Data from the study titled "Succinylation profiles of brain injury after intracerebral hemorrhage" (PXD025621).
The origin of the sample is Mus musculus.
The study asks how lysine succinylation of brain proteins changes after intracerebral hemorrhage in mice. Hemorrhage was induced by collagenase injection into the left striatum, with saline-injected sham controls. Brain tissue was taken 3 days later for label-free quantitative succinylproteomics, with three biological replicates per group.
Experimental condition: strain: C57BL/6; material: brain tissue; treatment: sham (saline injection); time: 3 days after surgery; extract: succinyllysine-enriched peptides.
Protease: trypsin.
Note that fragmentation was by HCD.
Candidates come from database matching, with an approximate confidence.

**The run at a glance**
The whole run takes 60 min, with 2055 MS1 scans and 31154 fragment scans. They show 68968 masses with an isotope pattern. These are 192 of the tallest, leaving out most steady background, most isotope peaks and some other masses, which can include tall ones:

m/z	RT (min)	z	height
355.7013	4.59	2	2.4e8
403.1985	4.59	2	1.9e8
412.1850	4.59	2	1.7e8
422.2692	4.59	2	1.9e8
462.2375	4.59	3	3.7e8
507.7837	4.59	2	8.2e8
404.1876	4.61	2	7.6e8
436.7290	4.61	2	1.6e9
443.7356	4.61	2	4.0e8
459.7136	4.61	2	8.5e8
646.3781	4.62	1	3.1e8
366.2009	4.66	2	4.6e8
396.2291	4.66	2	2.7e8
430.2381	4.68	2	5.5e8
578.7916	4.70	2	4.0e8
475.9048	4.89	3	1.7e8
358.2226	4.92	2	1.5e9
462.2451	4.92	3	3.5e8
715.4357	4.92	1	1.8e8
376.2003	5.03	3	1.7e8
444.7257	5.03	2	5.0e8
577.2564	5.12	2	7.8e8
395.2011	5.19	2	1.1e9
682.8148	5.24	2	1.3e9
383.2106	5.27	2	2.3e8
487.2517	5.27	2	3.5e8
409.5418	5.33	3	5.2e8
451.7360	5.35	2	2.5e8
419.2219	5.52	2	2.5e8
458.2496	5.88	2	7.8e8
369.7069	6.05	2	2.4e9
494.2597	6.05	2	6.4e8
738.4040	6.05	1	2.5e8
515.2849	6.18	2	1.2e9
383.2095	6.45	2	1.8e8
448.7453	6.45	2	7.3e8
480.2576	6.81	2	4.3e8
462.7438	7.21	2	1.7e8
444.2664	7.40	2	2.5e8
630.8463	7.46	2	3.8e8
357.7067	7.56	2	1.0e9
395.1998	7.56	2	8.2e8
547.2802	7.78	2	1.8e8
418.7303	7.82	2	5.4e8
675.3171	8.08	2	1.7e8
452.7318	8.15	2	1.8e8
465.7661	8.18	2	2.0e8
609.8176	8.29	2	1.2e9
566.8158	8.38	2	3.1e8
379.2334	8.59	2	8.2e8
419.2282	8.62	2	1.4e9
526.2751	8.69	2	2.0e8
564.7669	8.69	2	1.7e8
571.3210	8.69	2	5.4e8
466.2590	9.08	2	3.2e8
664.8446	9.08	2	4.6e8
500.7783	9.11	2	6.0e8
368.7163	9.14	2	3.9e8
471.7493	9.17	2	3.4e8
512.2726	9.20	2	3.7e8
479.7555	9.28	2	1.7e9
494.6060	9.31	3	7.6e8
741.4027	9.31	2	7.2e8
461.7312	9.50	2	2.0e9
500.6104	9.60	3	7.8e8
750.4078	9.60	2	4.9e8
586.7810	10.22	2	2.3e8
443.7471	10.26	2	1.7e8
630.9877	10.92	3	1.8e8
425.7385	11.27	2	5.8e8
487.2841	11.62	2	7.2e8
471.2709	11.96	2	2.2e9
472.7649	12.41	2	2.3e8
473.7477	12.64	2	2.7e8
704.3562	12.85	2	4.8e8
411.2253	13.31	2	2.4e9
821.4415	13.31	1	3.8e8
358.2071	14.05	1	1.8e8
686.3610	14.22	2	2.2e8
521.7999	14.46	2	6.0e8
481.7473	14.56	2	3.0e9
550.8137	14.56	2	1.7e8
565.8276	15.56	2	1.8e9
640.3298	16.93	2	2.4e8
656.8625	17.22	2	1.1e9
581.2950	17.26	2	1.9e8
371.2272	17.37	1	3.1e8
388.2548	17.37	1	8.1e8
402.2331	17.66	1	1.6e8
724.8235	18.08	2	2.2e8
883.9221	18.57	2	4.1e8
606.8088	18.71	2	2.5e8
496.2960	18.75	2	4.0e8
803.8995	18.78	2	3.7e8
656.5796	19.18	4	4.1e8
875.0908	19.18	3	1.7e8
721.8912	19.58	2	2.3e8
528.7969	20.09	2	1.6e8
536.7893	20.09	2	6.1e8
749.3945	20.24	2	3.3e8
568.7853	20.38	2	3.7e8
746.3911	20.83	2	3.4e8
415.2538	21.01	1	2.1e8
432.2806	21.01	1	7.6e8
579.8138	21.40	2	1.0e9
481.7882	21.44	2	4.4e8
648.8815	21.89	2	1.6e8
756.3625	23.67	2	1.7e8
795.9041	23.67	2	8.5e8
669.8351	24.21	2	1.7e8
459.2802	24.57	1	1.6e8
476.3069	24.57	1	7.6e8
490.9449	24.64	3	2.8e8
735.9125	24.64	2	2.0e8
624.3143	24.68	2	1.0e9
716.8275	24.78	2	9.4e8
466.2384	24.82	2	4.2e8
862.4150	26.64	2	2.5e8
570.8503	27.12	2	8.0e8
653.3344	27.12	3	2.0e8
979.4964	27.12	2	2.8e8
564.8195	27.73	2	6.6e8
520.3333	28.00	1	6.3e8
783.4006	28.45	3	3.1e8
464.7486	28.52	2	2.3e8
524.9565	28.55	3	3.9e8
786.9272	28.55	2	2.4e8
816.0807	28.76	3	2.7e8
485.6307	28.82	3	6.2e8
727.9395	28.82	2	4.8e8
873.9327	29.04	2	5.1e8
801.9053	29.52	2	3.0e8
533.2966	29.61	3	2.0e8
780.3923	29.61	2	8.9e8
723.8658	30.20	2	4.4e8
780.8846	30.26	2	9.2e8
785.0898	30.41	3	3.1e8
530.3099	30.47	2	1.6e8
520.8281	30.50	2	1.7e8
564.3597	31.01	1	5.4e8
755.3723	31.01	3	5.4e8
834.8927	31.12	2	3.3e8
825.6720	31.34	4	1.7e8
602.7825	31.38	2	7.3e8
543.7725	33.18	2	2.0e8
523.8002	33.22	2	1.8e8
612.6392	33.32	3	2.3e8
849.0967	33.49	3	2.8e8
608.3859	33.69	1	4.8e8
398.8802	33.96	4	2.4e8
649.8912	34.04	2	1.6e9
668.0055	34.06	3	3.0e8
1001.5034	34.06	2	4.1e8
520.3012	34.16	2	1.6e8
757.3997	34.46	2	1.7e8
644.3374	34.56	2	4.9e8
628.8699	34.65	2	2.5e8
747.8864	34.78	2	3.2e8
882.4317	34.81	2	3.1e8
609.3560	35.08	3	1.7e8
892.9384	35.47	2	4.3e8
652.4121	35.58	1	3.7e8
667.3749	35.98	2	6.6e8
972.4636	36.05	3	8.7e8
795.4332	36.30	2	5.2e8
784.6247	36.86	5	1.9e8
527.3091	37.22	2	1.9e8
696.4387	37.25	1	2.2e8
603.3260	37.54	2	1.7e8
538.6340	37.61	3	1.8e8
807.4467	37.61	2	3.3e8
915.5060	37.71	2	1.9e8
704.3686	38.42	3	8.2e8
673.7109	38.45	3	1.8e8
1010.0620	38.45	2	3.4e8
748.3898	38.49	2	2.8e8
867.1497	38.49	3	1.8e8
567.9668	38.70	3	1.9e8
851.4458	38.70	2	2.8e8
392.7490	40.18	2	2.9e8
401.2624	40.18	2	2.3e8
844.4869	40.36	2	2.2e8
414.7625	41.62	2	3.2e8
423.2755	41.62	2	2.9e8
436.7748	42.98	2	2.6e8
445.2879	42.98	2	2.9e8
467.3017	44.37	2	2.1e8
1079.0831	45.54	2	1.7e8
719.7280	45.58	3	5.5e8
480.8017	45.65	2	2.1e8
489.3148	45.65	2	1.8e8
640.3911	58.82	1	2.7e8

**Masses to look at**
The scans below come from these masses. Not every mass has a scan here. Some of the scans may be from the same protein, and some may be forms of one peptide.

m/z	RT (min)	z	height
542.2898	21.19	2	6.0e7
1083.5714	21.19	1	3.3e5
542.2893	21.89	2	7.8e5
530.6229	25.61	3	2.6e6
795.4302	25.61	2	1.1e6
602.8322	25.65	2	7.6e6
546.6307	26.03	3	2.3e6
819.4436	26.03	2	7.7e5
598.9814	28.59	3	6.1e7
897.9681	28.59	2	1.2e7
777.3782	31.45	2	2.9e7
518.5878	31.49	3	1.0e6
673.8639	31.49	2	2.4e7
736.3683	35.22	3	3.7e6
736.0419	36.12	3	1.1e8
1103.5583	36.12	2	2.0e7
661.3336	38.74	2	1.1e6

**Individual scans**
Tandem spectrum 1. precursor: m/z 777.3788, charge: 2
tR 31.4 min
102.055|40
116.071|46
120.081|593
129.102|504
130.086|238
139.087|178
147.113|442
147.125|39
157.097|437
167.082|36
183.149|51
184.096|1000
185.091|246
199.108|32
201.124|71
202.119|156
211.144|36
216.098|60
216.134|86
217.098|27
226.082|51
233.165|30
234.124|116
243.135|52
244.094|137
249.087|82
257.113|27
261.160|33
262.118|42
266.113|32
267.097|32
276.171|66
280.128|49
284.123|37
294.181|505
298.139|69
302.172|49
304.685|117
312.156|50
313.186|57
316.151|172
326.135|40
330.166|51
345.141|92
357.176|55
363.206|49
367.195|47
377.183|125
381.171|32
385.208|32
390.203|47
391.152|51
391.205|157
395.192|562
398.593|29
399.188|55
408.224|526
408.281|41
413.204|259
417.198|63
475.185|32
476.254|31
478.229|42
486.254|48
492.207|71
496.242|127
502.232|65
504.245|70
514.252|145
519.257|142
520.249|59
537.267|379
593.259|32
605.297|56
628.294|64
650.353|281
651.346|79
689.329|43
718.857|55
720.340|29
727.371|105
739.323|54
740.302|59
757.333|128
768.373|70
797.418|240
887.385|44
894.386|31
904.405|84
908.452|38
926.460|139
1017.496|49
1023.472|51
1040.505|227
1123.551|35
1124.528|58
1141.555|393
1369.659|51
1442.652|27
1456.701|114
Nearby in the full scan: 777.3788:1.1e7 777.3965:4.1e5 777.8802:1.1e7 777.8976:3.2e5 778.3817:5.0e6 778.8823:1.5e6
Interpreted peaks:
y1+ +K: 147.113
y2+ +F: 294.181
y3+ +N: 408.224
y4+ +E: 537.267
y5+ +L: 650.353
y6+ +F: 797.418
y7+ +E: 926.460
y8+ +N: 1040.505
y9+ +T: 1141.555
y10+ +K(+100.02): 1369.659
y11+ +S: 1456.701
b2+ +PS: 185.091
b3+ +K(+100.02): 413.204
b4+ +T: 514.252
b5+ +N: 628.294
b6+ +E: 757.333
b7+ +F: 904.405
b8+ +L: 1017.496
y1-H2O+: 129.102
y1-NH3+: 130.086
y2-H2O+: 276.171
y4-H2O+: 519.257
y6-H2O++: 390.203
y7-H2O+: 908.452
y8-NH3+: 1023.472
y9-H2O+: 1123.551
y9-NH3+: 1124.528
y11-NH3++: 720.340
b2-H2O+: 167.082
b3-H2O+: 395.192
b4-H2O+: 496.242
b6-H2O+: 739.323
b6-NH3+: 740.302
b7-NH3+: 887.385
a2+: 157.097
a3+: 385.208
a4+: 486.254
prec-H2O++: 768.373
internal-TN: 216.098
internal-NE-H2O: 226.082
internal-FL-CO: 233.165
internal-NF-CO: 234.124
internal-LE: 243.135
internal-NE: 244.094
internal-FL: 261.160
internal-NF: 262.118
internal-SK(+100.02)-H2O: 298.139
internal-K(+100.02)T-CO: 302.172
internal-K(+100.02)T-H2O: 312.156
internal-SK(+100.02): 316.151
internal-K(+100.02)T: 330.166
internal-TNE: 345.141
internal-LEN: 357.176
internal-SK(+100.02)T-H2O: 399.188
internal-SK(+100.02)T: 417.198
internal-TNEF: 492.207
internal-NEFL: 504.245
imm E: 102.055
imm F: 120.081
Proposed sequence: PSK(+100.02)TNEFLENFK
Reliability: good

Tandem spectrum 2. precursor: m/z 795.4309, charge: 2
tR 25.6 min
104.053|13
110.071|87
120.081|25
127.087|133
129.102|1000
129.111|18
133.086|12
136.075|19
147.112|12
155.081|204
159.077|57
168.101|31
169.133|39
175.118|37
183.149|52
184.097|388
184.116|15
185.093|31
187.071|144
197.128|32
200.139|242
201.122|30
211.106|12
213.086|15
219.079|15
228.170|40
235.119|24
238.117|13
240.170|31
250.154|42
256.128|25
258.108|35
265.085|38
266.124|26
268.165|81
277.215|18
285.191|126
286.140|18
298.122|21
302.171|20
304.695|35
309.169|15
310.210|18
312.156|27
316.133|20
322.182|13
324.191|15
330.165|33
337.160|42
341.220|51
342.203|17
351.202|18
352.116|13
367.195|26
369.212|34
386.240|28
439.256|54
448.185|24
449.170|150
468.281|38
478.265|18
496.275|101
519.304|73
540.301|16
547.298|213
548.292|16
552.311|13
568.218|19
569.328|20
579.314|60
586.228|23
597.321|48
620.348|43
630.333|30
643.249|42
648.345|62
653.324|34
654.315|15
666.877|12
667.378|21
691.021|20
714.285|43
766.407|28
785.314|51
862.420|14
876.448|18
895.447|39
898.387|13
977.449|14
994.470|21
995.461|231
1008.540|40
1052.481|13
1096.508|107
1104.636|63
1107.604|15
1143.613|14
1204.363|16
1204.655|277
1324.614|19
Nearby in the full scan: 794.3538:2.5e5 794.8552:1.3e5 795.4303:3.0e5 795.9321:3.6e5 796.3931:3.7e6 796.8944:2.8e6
Interpreted peaks:
y1+ +R: 175.118
y4+ +YK(+100.02)S: 653.324
y5+ +L: 766.407
y6+ +E: 895.447
y7+ +I: 1008.540
y8+ +V: 1107.604
y9+ +P: 1204.655
y10++ +K: 666.877
b2+ +DA: 187.071
b3+ +A: 258.108
a2+: 159.077
imm Y: 136.075
Proposed sequence: DAAKPVIELYK(+100.02)SR
Reliability: good

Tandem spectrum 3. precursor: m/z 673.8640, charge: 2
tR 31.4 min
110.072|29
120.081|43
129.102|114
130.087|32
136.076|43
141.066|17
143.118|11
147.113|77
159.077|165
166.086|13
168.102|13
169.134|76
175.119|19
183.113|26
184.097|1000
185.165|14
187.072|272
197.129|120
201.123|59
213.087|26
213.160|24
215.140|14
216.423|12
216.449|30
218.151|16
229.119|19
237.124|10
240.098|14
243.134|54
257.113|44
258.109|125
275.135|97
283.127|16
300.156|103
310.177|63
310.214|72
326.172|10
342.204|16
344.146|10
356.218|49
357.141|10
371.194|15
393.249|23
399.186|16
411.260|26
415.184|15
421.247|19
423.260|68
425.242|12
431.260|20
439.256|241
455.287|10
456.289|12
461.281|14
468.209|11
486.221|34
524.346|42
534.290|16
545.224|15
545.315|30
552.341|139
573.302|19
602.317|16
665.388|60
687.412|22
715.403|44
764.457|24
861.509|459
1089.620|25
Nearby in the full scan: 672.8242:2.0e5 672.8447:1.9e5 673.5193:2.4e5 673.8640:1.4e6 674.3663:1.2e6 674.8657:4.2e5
Against scan 2, the neutral mass is about 243.13 Da lighter. Shared peaks include that scan's b2+ and b3+. Shifted by that mass, divided by the ion's charge: that scan's y10++ to 545.315 (y8++ here).
Interpreted peaks:
y1+ +K: 147.113
y2+ +Y: 310.177
y3+ +L: 423.260
y5+ +IE: 665.388
y6+ +V: 764.457
y7+ +P: 861.509
y7++: 431.260
y8+ +K(+100.02): 1089.620
y8++: 545.315
b2+ +DA: 187.072
b3+ +A: 258.109
b4+ +K(+100.02): 486.221
y1-H2O+: 129.102
y1-NH3+: 130.087
y4-H2O+: 534.290
b3-H2O+: 240.098
b4-H2O+: 468.209
a2+: 159.077
internal-PVI: 310.214
internal-VIE: 342.204
internal-IEL: 356.218
internal-AAK(+100.02): 371.194
internal-K(+100.02)PV: 425.242
internal-PVIE: 439.256
internal-VIEL: 455.287
internal-PVIEL: 552.341
internal-PVIELY: 715.403
imm Y: 136.076
Proposed sequence: DAAK(+100.02)PVIELYK
Reliability: firm

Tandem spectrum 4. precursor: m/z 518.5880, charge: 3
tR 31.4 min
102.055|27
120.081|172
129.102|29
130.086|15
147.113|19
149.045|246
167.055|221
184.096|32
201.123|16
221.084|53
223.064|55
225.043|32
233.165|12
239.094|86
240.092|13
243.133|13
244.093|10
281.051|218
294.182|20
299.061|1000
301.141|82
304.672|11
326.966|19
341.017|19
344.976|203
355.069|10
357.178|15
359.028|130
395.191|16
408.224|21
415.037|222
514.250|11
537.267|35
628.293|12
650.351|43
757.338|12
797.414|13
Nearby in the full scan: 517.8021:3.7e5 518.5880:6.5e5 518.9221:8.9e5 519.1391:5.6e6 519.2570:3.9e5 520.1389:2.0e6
Interpreted peaks:
y1+ +K: 147.113
y2+ +F: 294.182
y3+ +N: 408.224
y4+ +E: 537.267
y5+ +L: 650.351
y6+ +F: 797.414
b4+: 514.250
b5+ +N: 628.293
b6+ +E: 757.338
y1-H2O+: 129.102
y1-NH3+: 130.086
b3-H2O+: 395.191
imm E: 102.055
imm F: 120.081
Proposed sequence: PSK(+100.02)TNEFLENFK
Reliability: tentative

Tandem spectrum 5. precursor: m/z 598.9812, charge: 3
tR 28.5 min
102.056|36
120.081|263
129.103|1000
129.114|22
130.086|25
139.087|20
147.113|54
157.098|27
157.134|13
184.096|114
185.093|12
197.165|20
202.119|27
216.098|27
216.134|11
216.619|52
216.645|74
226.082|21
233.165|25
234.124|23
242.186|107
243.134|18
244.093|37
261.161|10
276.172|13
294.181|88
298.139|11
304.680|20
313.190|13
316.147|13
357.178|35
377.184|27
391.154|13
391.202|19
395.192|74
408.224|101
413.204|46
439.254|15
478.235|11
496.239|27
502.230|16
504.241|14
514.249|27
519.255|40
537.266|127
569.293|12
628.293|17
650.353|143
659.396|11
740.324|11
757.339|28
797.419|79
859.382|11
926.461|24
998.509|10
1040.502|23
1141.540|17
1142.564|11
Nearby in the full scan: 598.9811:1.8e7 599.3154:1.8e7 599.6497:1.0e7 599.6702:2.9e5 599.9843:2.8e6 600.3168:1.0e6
Relative to scan 1, the neutral mass is about 241.18 Da heavier. The peaks in common include scan 1's y1+, y2+, y3+, y4+, y5+, y6+, y7+ and y8+. Shifted by that mass: that scan's b6+ to 998.509 (b8+ here).
Interpreted peaks:
y1+ +K: 147.113
y2+ +F: 294.181
y3+ +N: 408.224
y4+ +E: 537.266
y5+ +L: 650.353
y6+ +F: 797.419
y7+ +E: 926.461
y8+ +N: 1040.502
b2+ +LK: 242.186
b8+: 998.509
y1-H2O+: 129.103
y1-NH3+: 130.086
y2-H2O+: 276.172
y3-NH3+: 391.202
y4-H2O+: 519.255
internal-LEN: 357.178
internal-PSK(+100.02)-H2O: 395.192
internal-PSK(+100.02): 413.204
internal-PSK(+100.02)T: 514.249
internal-PSK(+100.02)TN: 628.293
internal-PSK(+100.02)TNE: 757.339
imm E: 102.056
imm F: 120.081
Proposed sequence: LKPSK(+100.02)TNEFLENFK
Reliability: good

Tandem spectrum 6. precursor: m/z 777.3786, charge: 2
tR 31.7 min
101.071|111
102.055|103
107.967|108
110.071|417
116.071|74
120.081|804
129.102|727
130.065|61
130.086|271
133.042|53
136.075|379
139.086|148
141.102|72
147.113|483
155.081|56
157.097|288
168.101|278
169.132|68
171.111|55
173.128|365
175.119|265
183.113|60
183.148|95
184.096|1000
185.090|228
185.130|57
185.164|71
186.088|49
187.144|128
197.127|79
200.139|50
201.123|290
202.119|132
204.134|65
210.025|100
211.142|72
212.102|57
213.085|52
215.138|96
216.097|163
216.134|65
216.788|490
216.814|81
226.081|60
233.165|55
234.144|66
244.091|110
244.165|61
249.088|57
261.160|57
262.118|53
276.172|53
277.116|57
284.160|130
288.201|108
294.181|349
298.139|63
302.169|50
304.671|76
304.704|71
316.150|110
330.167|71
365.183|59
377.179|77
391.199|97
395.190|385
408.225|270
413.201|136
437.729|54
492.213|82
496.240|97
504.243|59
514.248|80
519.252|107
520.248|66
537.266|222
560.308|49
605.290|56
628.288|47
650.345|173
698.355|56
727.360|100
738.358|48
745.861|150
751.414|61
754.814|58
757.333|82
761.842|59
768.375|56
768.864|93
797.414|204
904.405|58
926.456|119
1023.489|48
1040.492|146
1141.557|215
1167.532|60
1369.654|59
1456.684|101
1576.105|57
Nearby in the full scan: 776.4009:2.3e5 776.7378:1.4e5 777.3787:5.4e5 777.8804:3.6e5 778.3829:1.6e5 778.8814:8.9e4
Same precursor as scan 1 and at about the same time. Shared peaks include scan 1's y4+, y5+, y6+, y7+, y8+, y9+, y10+ and y11+.
Interpreted peaks:
y1+ +K: 147.113
y2+ +F: 294.181
y3+ +N: 408.225
y4+ +E: 537.266
y5+ +L: 650.345
y6+ +F: 797.414
y7+ +E: 926.456
y8+ +N: 1040.492
y9+ +T: 1141.557
y10+ +K(+100.02): 1369.654
y11+ +S: 1456.684
b2+ +PS: 185.090
b3+ +K(+100.02): 413.201
b4+ +T: 514.248
b5+ +N: 628.288
b6+ +E: 757.333
b7+ +F: 904.405
y1-H2O+: 129.102
y1-NH3+: 130.086
y2-H2O+: 276.172
y3-NH3+: 391.199
y4-H2O+: 519.252
y4-NH3+: 520.248
y8-NH3+: 1023.489
b3-H2O+: 395.190
b4-H2O+: 496.240
a2+: 157.097
prec-H2O++: 768.375
prec-NH3++: 768.864
internal-NEFL: 504.243
imm E: 102.055
imm F: 120.081
Proposed sequence: PSK(+100.02)TNEFLENFK
Reliability: good

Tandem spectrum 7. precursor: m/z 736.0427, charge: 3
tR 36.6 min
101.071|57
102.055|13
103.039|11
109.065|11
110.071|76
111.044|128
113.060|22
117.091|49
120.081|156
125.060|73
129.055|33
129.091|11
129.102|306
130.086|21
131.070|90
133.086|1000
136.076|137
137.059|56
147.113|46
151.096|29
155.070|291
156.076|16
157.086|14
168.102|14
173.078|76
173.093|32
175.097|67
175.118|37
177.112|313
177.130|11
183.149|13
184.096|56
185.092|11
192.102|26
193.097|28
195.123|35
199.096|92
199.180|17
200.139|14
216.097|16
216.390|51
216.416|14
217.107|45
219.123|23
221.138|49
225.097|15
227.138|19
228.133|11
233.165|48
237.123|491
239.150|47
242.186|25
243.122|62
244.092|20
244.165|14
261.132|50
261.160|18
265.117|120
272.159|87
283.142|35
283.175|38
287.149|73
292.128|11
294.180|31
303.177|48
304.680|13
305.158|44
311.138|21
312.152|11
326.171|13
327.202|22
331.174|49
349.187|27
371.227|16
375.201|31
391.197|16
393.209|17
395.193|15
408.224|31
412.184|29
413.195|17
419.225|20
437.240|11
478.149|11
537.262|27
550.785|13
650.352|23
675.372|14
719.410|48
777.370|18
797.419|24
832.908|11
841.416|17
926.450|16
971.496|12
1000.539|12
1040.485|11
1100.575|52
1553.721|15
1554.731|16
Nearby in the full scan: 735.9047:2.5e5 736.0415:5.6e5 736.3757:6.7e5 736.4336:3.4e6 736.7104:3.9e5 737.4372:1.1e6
Against scan 5, this peptide measures about 411.18 Da heavier. Recurring here: scan 5's y1+, y2+, y3+, y4+, y5+, y6+, y7+ and y8+.
Interpreted peaks:
y1+ +K: 147.113
y2+ +F: 294.180
y3+ +N: 408.224
y4+ +E: 537.262
y5+ +L: 650.352
y6+ +F: 797.419
y7+ +E: 926.450
y8+ +N: 1040.485
y12+: 1553.721
y12++: 777.370
y13++ +K: 841.416
y15++ +FL: 971.496
b2+ +TY: 265.117
b3+ +F: 412.184
b7++: 419.225
y1-H2O+: 129.102
y1-NH3+: 130.086
y3-NH3+: 391.197
y13-NH3++: 832.908
a2+: 237.123
imm E: 102.055
imm F: 120.081
imm Y: 136.076
y12+ 13C: 1554.731
Proposed sequence: TYFLKPSK(+100.02)TNEFLENFK
Reliability: firm

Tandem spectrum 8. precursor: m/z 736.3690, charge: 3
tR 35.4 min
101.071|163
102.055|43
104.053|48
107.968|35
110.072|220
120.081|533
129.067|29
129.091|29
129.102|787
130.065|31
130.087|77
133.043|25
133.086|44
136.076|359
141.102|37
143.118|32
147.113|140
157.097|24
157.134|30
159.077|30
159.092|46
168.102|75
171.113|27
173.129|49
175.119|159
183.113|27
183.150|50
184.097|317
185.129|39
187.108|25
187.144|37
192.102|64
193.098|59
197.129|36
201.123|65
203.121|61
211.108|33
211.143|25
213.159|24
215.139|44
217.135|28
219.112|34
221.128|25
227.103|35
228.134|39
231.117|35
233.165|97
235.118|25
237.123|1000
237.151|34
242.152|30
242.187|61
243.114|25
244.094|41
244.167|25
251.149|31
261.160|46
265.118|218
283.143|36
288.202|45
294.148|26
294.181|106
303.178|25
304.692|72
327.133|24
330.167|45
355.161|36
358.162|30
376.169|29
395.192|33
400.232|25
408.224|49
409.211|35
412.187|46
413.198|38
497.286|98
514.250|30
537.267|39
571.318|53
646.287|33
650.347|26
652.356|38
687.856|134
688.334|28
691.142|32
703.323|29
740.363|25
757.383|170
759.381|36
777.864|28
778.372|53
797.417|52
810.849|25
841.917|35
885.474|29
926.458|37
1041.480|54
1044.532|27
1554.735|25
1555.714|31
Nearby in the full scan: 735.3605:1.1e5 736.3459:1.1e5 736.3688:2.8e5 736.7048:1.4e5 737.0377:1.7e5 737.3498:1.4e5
Interpreted peaks:
y1+ +K: 147.113
y2+ +F: 294.181
y3+ +N: 408.224
y4+ +E: 537.267
y5+ +L: 650.347
y6+ +F: 797.417
y7+ +E: 926.458
y8+ +N(+0.98): 1041.480
y13++: 841.917
b2+ +TY: 265.118
b3+ +F: 412.187
y1-H2O+: 129.102
y1-NH3+: 130.087
a2+: 237.123
imm E: 102.055
imm F: 120.081
imm Y: 136.076
Proposed sequence: TYFLK(+100.02)PSKTN(+0.98)EFLENFK
Reliability: tentative

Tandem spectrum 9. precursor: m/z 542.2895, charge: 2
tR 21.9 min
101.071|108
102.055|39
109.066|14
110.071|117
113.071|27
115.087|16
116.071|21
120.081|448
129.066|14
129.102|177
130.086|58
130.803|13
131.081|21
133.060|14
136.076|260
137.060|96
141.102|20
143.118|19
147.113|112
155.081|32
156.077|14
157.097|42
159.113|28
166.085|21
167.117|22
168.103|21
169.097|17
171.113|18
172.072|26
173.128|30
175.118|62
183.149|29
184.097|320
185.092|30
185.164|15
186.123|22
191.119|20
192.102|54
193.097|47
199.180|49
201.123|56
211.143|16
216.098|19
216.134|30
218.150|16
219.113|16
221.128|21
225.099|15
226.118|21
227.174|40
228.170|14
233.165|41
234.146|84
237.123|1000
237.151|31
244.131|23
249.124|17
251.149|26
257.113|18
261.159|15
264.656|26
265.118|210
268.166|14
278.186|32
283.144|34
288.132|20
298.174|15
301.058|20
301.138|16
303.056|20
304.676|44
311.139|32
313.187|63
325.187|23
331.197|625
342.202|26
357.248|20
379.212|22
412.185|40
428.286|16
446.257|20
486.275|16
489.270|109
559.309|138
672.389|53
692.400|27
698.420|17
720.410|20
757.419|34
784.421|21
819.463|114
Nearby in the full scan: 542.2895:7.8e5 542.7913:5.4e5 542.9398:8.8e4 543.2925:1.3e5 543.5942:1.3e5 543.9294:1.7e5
Compared with scan 7, this peptide measures about 1122.54 Da lighter. The peaks in common include scan 7's b2+, b3+ and y1+.
Interpreted peaks:
y1+ +K: 147.113
y2+ +S: 234.146
y3+ +P: 331.197
y4+ +K(+100.02): 559.309
y5+ +L: 672.389
y6+ +F: 819.463
b2+ +TY: 265.118
b3+ +F: 412.185
y1-H2O+: 129.102
y1-NH3+: 130.086
y2-H2O+: 216.134
y3-H2O+: 313.187
a2+: 237.123
internal-PS-CO: 157.097
internal-PS: 185.092
internal-FL-CO: 233.165
internal-FL: 261.159
internal-YF-CO: 283.144
internal-YF: 311.139
internal-LK(+100.02): 342.202
internal-FLK(+100.02): 489.270
imm F: 120.081
imm Y: 136.076
Proposed sequence: TYFLK(+100.02)PSK
Reliability: firm

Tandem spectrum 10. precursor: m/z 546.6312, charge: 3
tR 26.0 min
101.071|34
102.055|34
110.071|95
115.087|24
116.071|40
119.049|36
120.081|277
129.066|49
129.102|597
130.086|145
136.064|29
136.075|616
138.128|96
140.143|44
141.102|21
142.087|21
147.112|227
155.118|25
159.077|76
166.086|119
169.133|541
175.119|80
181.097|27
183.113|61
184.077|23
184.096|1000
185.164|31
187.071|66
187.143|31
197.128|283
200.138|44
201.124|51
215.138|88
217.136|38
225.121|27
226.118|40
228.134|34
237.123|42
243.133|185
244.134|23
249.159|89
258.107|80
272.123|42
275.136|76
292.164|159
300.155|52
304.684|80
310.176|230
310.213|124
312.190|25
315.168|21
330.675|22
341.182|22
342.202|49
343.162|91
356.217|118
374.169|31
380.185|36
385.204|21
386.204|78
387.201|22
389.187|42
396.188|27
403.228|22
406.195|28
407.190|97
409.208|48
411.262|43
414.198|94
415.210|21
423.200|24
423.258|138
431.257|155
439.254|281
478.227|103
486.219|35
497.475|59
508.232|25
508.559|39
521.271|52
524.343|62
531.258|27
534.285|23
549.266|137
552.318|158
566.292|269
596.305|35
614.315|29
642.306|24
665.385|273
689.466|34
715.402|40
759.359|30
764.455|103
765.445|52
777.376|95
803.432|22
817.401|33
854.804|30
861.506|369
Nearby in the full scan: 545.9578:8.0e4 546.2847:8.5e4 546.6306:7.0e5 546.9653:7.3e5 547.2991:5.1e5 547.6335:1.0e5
Against scan 3, the neutral mass is about 291.16 Da heavier. Recurring here: that scan's y1+, y2+, y3+, y5+, y6+, y7+ and y7++. Moved by the same mass: that scan's b2+ to 478.227 (b4+ here), b3+ to 549.266 (b5+ here), b4+ to 777.376 (b6+ here).
Interpreted peaks:
y1+ +K: 147.112
y2+ +Y: 310.176
y3+ +L: 423.258
y5+ +IE: 665.385
y6+ +V: 764.455
y7+ +P: 861.506
y7++: 431.257
b2+ +YK: 292.164
b3+ +D: 407.190
b4+ +A: 478.227
b5+ +A: 549.266
b5++: 275.136
b6+ +K(+100.02): 777.376
y1-H2O+: 129.102
y1-NH3+: 130.086
y4-H2O+: 534.285
b5-H2O+: 531.258
b6-H2O+: 759.359
b6-H2O++: 380.185
a5+: 521.271
internal-DAA: 258.107
internal-PVI: 310.213
internal-KDA: 315.168
internal-VIE: 342.202
internal-IEL: 356.217
internal-KDAA: 386.204
internal-ELY: 406.195
internal-PVIE: 439.254
internal-DAAK(+100.02): 486.219
internal-PVIELY: 715.402
imm E: 102.055
imm Y: 136.075
Proposed sequence: YKDAAK(+100.02)PVIELYK
Reliability: firm

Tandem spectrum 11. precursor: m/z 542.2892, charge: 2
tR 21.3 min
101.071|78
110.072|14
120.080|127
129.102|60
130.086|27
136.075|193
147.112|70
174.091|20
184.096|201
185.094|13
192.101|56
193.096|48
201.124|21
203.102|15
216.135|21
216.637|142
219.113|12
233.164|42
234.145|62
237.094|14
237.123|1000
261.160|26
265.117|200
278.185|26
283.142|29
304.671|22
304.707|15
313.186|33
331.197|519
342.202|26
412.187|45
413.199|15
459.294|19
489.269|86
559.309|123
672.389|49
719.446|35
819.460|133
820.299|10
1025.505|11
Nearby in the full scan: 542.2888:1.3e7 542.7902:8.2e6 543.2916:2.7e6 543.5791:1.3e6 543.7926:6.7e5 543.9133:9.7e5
The same precursor as scan 9. Shared peaks include that scan's b2+, b3+, y1+, y2+, y3+, y4+, y5+ and y6+.
Interpreted peaks:
y1+ +K: 147.112
y2+ +S: 234.145
y3+ +P: 331.197
y4+ +K(+100.02): 559.309
y5+ +L: 672.389
y6+ +F: 819.460
b2+ +TY: 265.117
b3+ +F: 412.187
y1-H2O+: 129.102
y1-NH3+: 130.086
y2-H2O+: 216.135
y3-H2O+: 313.186
a2+: 237.123
internal-PS: 185.094
internal-FL-CO: 233.164
internal-FL: 261.160
internal-LK(+100.02): 342.202
internal-FLK(+100.02): 489.269
imm F: 120.080
imm Y: 136.075
Proposed sequence: TYFLK(+100.02)PSK
Reliability: firm

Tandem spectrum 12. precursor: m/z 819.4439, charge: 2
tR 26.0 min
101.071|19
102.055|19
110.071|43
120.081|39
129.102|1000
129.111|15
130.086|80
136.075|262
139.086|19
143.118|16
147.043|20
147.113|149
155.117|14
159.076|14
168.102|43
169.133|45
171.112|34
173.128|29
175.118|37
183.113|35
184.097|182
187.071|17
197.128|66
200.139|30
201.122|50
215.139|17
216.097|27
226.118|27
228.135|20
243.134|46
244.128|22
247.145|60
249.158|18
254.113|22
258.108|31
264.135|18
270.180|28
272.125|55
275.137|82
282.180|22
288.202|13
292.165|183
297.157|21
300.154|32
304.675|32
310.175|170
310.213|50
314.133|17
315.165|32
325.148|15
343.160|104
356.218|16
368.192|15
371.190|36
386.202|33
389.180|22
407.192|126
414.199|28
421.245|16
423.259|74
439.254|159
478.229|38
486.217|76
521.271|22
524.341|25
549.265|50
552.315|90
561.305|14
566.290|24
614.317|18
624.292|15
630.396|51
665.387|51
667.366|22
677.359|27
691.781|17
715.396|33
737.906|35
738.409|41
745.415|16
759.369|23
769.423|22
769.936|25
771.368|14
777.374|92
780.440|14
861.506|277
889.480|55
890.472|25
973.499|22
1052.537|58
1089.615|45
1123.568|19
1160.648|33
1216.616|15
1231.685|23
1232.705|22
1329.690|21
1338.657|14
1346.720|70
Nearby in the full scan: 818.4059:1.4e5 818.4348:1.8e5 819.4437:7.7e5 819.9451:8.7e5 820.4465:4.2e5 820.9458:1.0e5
Same neutral mass as scan 10, at another charge and at about the same time. Shared peaks include that scan's b4+, b5+, b6+, y1+, y2+, y3+, y5+ and y7+.
Interpreted peaks:
y1+ +K: 147.113
y2+ +Y: 310.175
y3+ +L: 423.259
y5+ +IE: 665.387
y7+ +PV: 861.506
y8+ +K(+100.02): 1089.615
y9+ +A: 1160.648
y10+ +A: 1231.685
y11+ +D: 1346.720
y12++ +K: 737.906
b2+ +YK: 292.165
b3+ +D: 407.192
b4+ +A: 478.229
b5+ +A: 549.265
b6+ +K(+100.02): 777.374
b8+ +PV: 973.499
y1-H2O+: 129.102
y1-NH3+: 130.086
y11-NH3+: 1329.690
b2-NH3+: 275.137
b3-H2O+: 389.180
b6-H2O+: 759.369
a5+: 521.271
internal-DAA: 258.108
internal-PVI: 310.213
internal-KDA: 315.165
internal-IEL: 356.218
internal-AAK(+100.02): 371.190
internal-KDAA: 386.202
internal-PVIE: 439.254
internal-DAAK(+100.02): 486.217
internal-PVIELY: 715.396
imm E: 102.055
imm Y: 136.075
y12++ 13C: 738.409
Proposed sequence: YKDAAK(+100.02)PVIELYK
Reliability: firm

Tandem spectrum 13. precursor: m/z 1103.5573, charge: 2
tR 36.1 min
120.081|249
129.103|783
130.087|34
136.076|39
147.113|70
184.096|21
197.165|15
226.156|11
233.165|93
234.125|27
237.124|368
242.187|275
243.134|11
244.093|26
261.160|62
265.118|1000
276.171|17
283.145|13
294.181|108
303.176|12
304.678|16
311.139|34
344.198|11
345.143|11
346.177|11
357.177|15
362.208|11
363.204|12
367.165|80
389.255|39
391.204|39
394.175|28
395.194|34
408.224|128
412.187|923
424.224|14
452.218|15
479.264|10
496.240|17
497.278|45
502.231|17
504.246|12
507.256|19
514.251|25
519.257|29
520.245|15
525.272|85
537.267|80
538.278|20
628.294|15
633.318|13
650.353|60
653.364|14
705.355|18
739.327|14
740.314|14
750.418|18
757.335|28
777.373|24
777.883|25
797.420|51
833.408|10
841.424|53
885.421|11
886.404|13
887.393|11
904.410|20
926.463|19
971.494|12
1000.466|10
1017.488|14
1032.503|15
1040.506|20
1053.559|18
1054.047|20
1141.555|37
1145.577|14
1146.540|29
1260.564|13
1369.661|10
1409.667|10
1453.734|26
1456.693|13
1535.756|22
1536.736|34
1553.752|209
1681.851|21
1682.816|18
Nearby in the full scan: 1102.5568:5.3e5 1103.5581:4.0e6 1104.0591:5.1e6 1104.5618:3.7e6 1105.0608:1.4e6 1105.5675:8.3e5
Same neutral mass as scan 7, at another charge. Recurring here: that scan's y5+, y6+, y7+, y8+, y12+, y12++, y13++ and y15++.
Interpreted peaks:
y1+ +K: 147.113
y2+ +F: 294.181
y3+ +N: 408.224
y4+ +E: 537.267
y5+ +L: 650.353
y6+ +F: 797.420
y7+ +E: 926.463
y8+ +N: 1040.506
y9+ +T: 1141.555
y10+ +K(+100.02): 1369.661
y11+ +S: 1456.693
y12+ +P: 1553.752
y12++: 777.373
y13+ +K: 1681.851
y13++: 841.424
y15++ +FL: 971.494
b2+ +TY: 265.118
b3+ +F: 412.187
b4+ +L: 525.272
b5+ +K: 653.364
b6+ +P: 750.418
b11++: 705.355
y1-H2O+: 129.103
y1-NH3+: 130.087
y2-H2O+: 276.171
y4-H2O+: 519.257
y4-NH3+: 520.245
y5-NH3+: 633.318
y12-NH3+: 1536.736
b3-H2O+: 394.175
b4-H2O+: 507.256
a2+: 237.124
a4+: 497.278
internal-KP: 226.156
internal-FL-CO: 233.165
internal-LK: 242.187
internal-LE: 243.134
internal-NE: 244.093
internal-FL: 261.160
internal-YF-CO: 283.145
internal-YF: 311.139
internal-TNE: 345.143
internal-LEN: 357.177
internal-FLK: 389.255
internal-YFL: 424.224
internal-NEFL: 504.246
internal-PSK(+100.02)T: 514.251
internal-PSK(+100.02)TN: 628.294
internal-PSK(+100.02)TNE: 757.335
imm F: 120.081
imm Y: 136.076
Proposed sequence: TYFLKPSK(+100.02)TNEFLENFK
Reliability: firm

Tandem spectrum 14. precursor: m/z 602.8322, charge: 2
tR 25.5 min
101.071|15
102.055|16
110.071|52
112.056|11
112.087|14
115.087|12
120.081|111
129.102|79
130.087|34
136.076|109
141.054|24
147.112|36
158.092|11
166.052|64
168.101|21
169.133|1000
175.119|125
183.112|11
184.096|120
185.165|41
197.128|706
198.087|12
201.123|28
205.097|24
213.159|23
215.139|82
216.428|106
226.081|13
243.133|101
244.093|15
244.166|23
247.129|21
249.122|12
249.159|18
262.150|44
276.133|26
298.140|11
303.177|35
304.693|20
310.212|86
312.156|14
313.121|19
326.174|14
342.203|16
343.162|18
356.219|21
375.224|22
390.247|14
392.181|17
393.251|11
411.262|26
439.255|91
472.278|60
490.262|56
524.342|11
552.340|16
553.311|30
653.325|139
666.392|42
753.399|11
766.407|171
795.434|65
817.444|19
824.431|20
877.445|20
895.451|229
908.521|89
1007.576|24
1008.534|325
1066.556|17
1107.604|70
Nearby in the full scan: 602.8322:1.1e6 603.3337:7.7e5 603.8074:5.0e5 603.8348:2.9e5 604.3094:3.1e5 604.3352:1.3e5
Relative to scan 2, the neutral mass is about 385.20 Da lighter. The peaks in common include scan 2's y1+, y4+, y5+, y6+, y7+ and y8+.
Interpreted peaks:
y1+ +R: 175.119
y2+ +S: 262.150
y3+ +K(+100.02): 490.262
y4+ +Y: 653.325
y5+ +L: 766.407
y6+ +E: 895.451
y7+ +I: 1008.534
y8+ +V: 1107.604
b2+ +PV: 197.128
b3+ +I: 310.212
b4+ +E: 439.255
b5+ +L: 552.340
y1-NH3+: 158.092
y6-H2O+: 877.445
a2+: 169.133
a4+: 411.262
a5+: 524.342
internal-VI-CO: 185.165
internal-VI: 213.159
internal-IE-CO: 215.139
internal-IE: 243.133
internal-VIE: 342.203
internal-IEL: 356.219
internal-YK(+100.02): 392.181
imm E: 102.055
imm R-NH3: 112.087
imm Y: 136.076
Proposed sequence: PVIELYK(+100.02)SR
Reliability: good

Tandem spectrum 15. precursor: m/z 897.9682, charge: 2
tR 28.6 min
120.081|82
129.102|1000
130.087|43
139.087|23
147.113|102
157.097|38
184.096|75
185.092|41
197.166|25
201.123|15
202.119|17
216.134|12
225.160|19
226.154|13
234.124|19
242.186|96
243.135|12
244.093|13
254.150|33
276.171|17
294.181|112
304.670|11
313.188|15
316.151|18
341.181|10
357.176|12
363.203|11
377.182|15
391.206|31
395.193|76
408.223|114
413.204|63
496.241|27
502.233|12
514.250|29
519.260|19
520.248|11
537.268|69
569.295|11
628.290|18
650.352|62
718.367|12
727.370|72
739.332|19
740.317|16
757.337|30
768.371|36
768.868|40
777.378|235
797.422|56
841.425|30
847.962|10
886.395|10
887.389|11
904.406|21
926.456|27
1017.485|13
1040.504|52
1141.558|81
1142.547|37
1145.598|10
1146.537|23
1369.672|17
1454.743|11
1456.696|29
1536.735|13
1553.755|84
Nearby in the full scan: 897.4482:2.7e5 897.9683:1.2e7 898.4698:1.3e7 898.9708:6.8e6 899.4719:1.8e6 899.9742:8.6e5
Same neutral mass as scan 5, at another charge and at about the same time. The peaks in common include scan 5's y1+, y2+, y3+, y4+, y5+, y6+, y7+ and y8+.
Interpreted peaks:
y1+ +K: 147.113
y2+ +F: 294.181
y3+ +N: 408.223
y4+ +E: 537.268
y5+ +L: 650.352
y6+ +F: 797.422
y7+ +E: 926.456
y8+ +N: 1040.504
y9+ +T: 1141.558
y10+ +K(+100.02): 1369.672
y11+ +S: 1456.696
y12+ +P: 1553.755
y12++: 777.378
y13++ +K: 841.425
b2+ +LK: 242.186
y1-H2O+: 129.102
y1-NH3+: 130.087
y2-H2O+: 276.171
y4-H2O+: 519.260
y12-NH3+: 1536.735
y12-H2O++: 768.371
y12-NH3++: 768.868
b2-NH3+: 225.160
internal-PS-CO: 157.097
internal-PS: 185.092
internal-KP: 226.154
internal-LE: 243.135
internal-NE: 244.093
internal-KPS: 313.188
internal-SK(+100.02): 316.151
internal-LEN: 357.176
internal-PSK(+100.02)-H2O: 395.193
internal-PSK(+100.02): 413.204
internal-PSK(+100.02)T: 514.250
internal-PSK(+100.02)TN: 628.290
internal-PSK(+100.02)TNE: 757.337
imm F: 120.081
Proposed sequence: LKPSK(+100.02)TNEFLENFK
Reliability: good

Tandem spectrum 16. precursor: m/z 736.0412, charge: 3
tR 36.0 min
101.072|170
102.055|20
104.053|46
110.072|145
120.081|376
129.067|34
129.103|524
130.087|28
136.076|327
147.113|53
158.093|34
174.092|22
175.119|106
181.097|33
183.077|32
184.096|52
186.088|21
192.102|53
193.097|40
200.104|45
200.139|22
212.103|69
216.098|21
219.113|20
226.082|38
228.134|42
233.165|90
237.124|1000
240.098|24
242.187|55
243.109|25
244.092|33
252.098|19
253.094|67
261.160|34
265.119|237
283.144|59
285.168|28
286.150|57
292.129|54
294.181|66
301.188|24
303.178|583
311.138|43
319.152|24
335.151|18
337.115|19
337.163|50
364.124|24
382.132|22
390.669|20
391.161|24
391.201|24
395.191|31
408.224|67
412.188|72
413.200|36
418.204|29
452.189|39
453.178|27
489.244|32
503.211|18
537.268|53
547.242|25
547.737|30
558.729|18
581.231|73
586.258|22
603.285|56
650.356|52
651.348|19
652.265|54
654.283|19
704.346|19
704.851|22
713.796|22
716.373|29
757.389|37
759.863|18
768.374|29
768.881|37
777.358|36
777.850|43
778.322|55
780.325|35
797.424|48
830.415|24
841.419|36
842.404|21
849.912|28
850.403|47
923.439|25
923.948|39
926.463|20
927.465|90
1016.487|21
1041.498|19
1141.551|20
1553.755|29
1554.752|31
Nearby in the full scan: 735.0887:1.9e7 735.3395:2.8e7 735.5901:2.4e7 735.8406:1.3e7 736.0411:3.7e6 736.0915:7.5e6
Same neutral mass as scan 13, in a different charge state and at about the same time. Recurring here: scan 13's y3+, y4+, y5+, y6+, y7+, y9+, y12+ and y13++.
Interpreted peaks:
y1+ +K: 147.113
y2+ +F: 294.181
y3+ +N: 408.224
y4+ +E: 537.268
y5+ +L: 650.356
y6+ +F: 797.424
y7+ +E: 926.463
y9+ +TN: 1141.551
y12+ +PSK(+100.02): 1553.755
y13++ +K: 841.419
b2+ +TY: 265.119
b3+ +F: 412.188
y1-H2O+: 129.103
y1-NH3+: 130.087
y3-NH3+: 391.201
y12-H2O++: 768.374
a2+: 237.124
internal-NEF: 391.161
internal-PSK(+100.02)-H2O: 395.191
internal-PSK(+100.02): 413.200
imm E: 102.055
imm F: 120.081
imm Y: 136.076
y12-H2O++ 13C: 768.881
y12+ 13C: 1554.752
Proposed sequence: TYFLKPSK(+100.02)TNEFLENFK
Reliability: firm

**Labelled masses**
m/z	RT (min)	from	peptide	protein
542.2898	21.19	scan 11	TYFLK(+100.02)PSK	Nipsnap3b
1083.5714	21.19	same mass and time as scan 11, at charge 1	TYFLK(+100.02)PSK	Nipsnap3b
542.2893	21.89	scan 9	TYFLK(+100.02)PSK	Nipsnap3b
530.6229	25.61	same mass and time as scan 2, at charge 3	DAAKPVIELYK(+100.02)SR	Ak4
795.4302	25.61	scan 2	DAAKPVIELYK(+100.02)SR	Ak4
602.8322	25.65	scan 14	PVIELYK(+100.02)SR	Ak4
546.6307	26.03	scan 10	YKDAAK(+100.02)PVIELYK	Ak4
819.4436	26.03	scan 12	YKDAAK(+100.02)PVIELYK	Ak4
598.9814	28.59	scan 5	LKPSK(+100.02)TNEFLENFK	Nipsnap3b
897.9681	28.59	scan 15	LKPSK(+100.02)TNEFLENFK	Nipsnap3b
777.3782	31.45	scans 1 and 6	PSK(+100.02)TNEFLENFK	Nipsnap3b
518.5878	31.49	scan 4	PSK(+100.02)TNEFLENFK (only a guess)	Nipsnap3b, if the peptide is right
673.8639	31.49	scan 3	DAAK(+100.02)PVIELYK	Ak4
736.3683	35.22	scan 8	TYFLK(+100.02)PSKTN(+0.98)EFLENFK (only a guess)	Nipsnap3b, if the peptide is right
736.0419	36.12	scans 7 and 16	TYFLKPSK(+100.02)TNEFLENFK	Nipsnap3b
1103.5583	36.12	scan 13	TYFLKPSK(+100.02)TNEFLENFK	Nipsnap3b
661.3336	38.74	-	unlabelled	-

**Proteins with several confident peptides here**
- Scans 1, 5, 6, 7, 9, 11, 13, 15 and 16: 4 peptides of Protein NipSnap homolog 3B (Nipsnap3b, Q9CQE1). These scans cover residues 41-57 of its 247 residues. Scans 4 and 8 may belong here too.
- Scans 2, 3, 10, 12 and 14: 4 peptides of Adenylate kinase 4, mitochondrial (Ak4, Q9WUR9). These scans cover residues 174-188 of its 223 residues.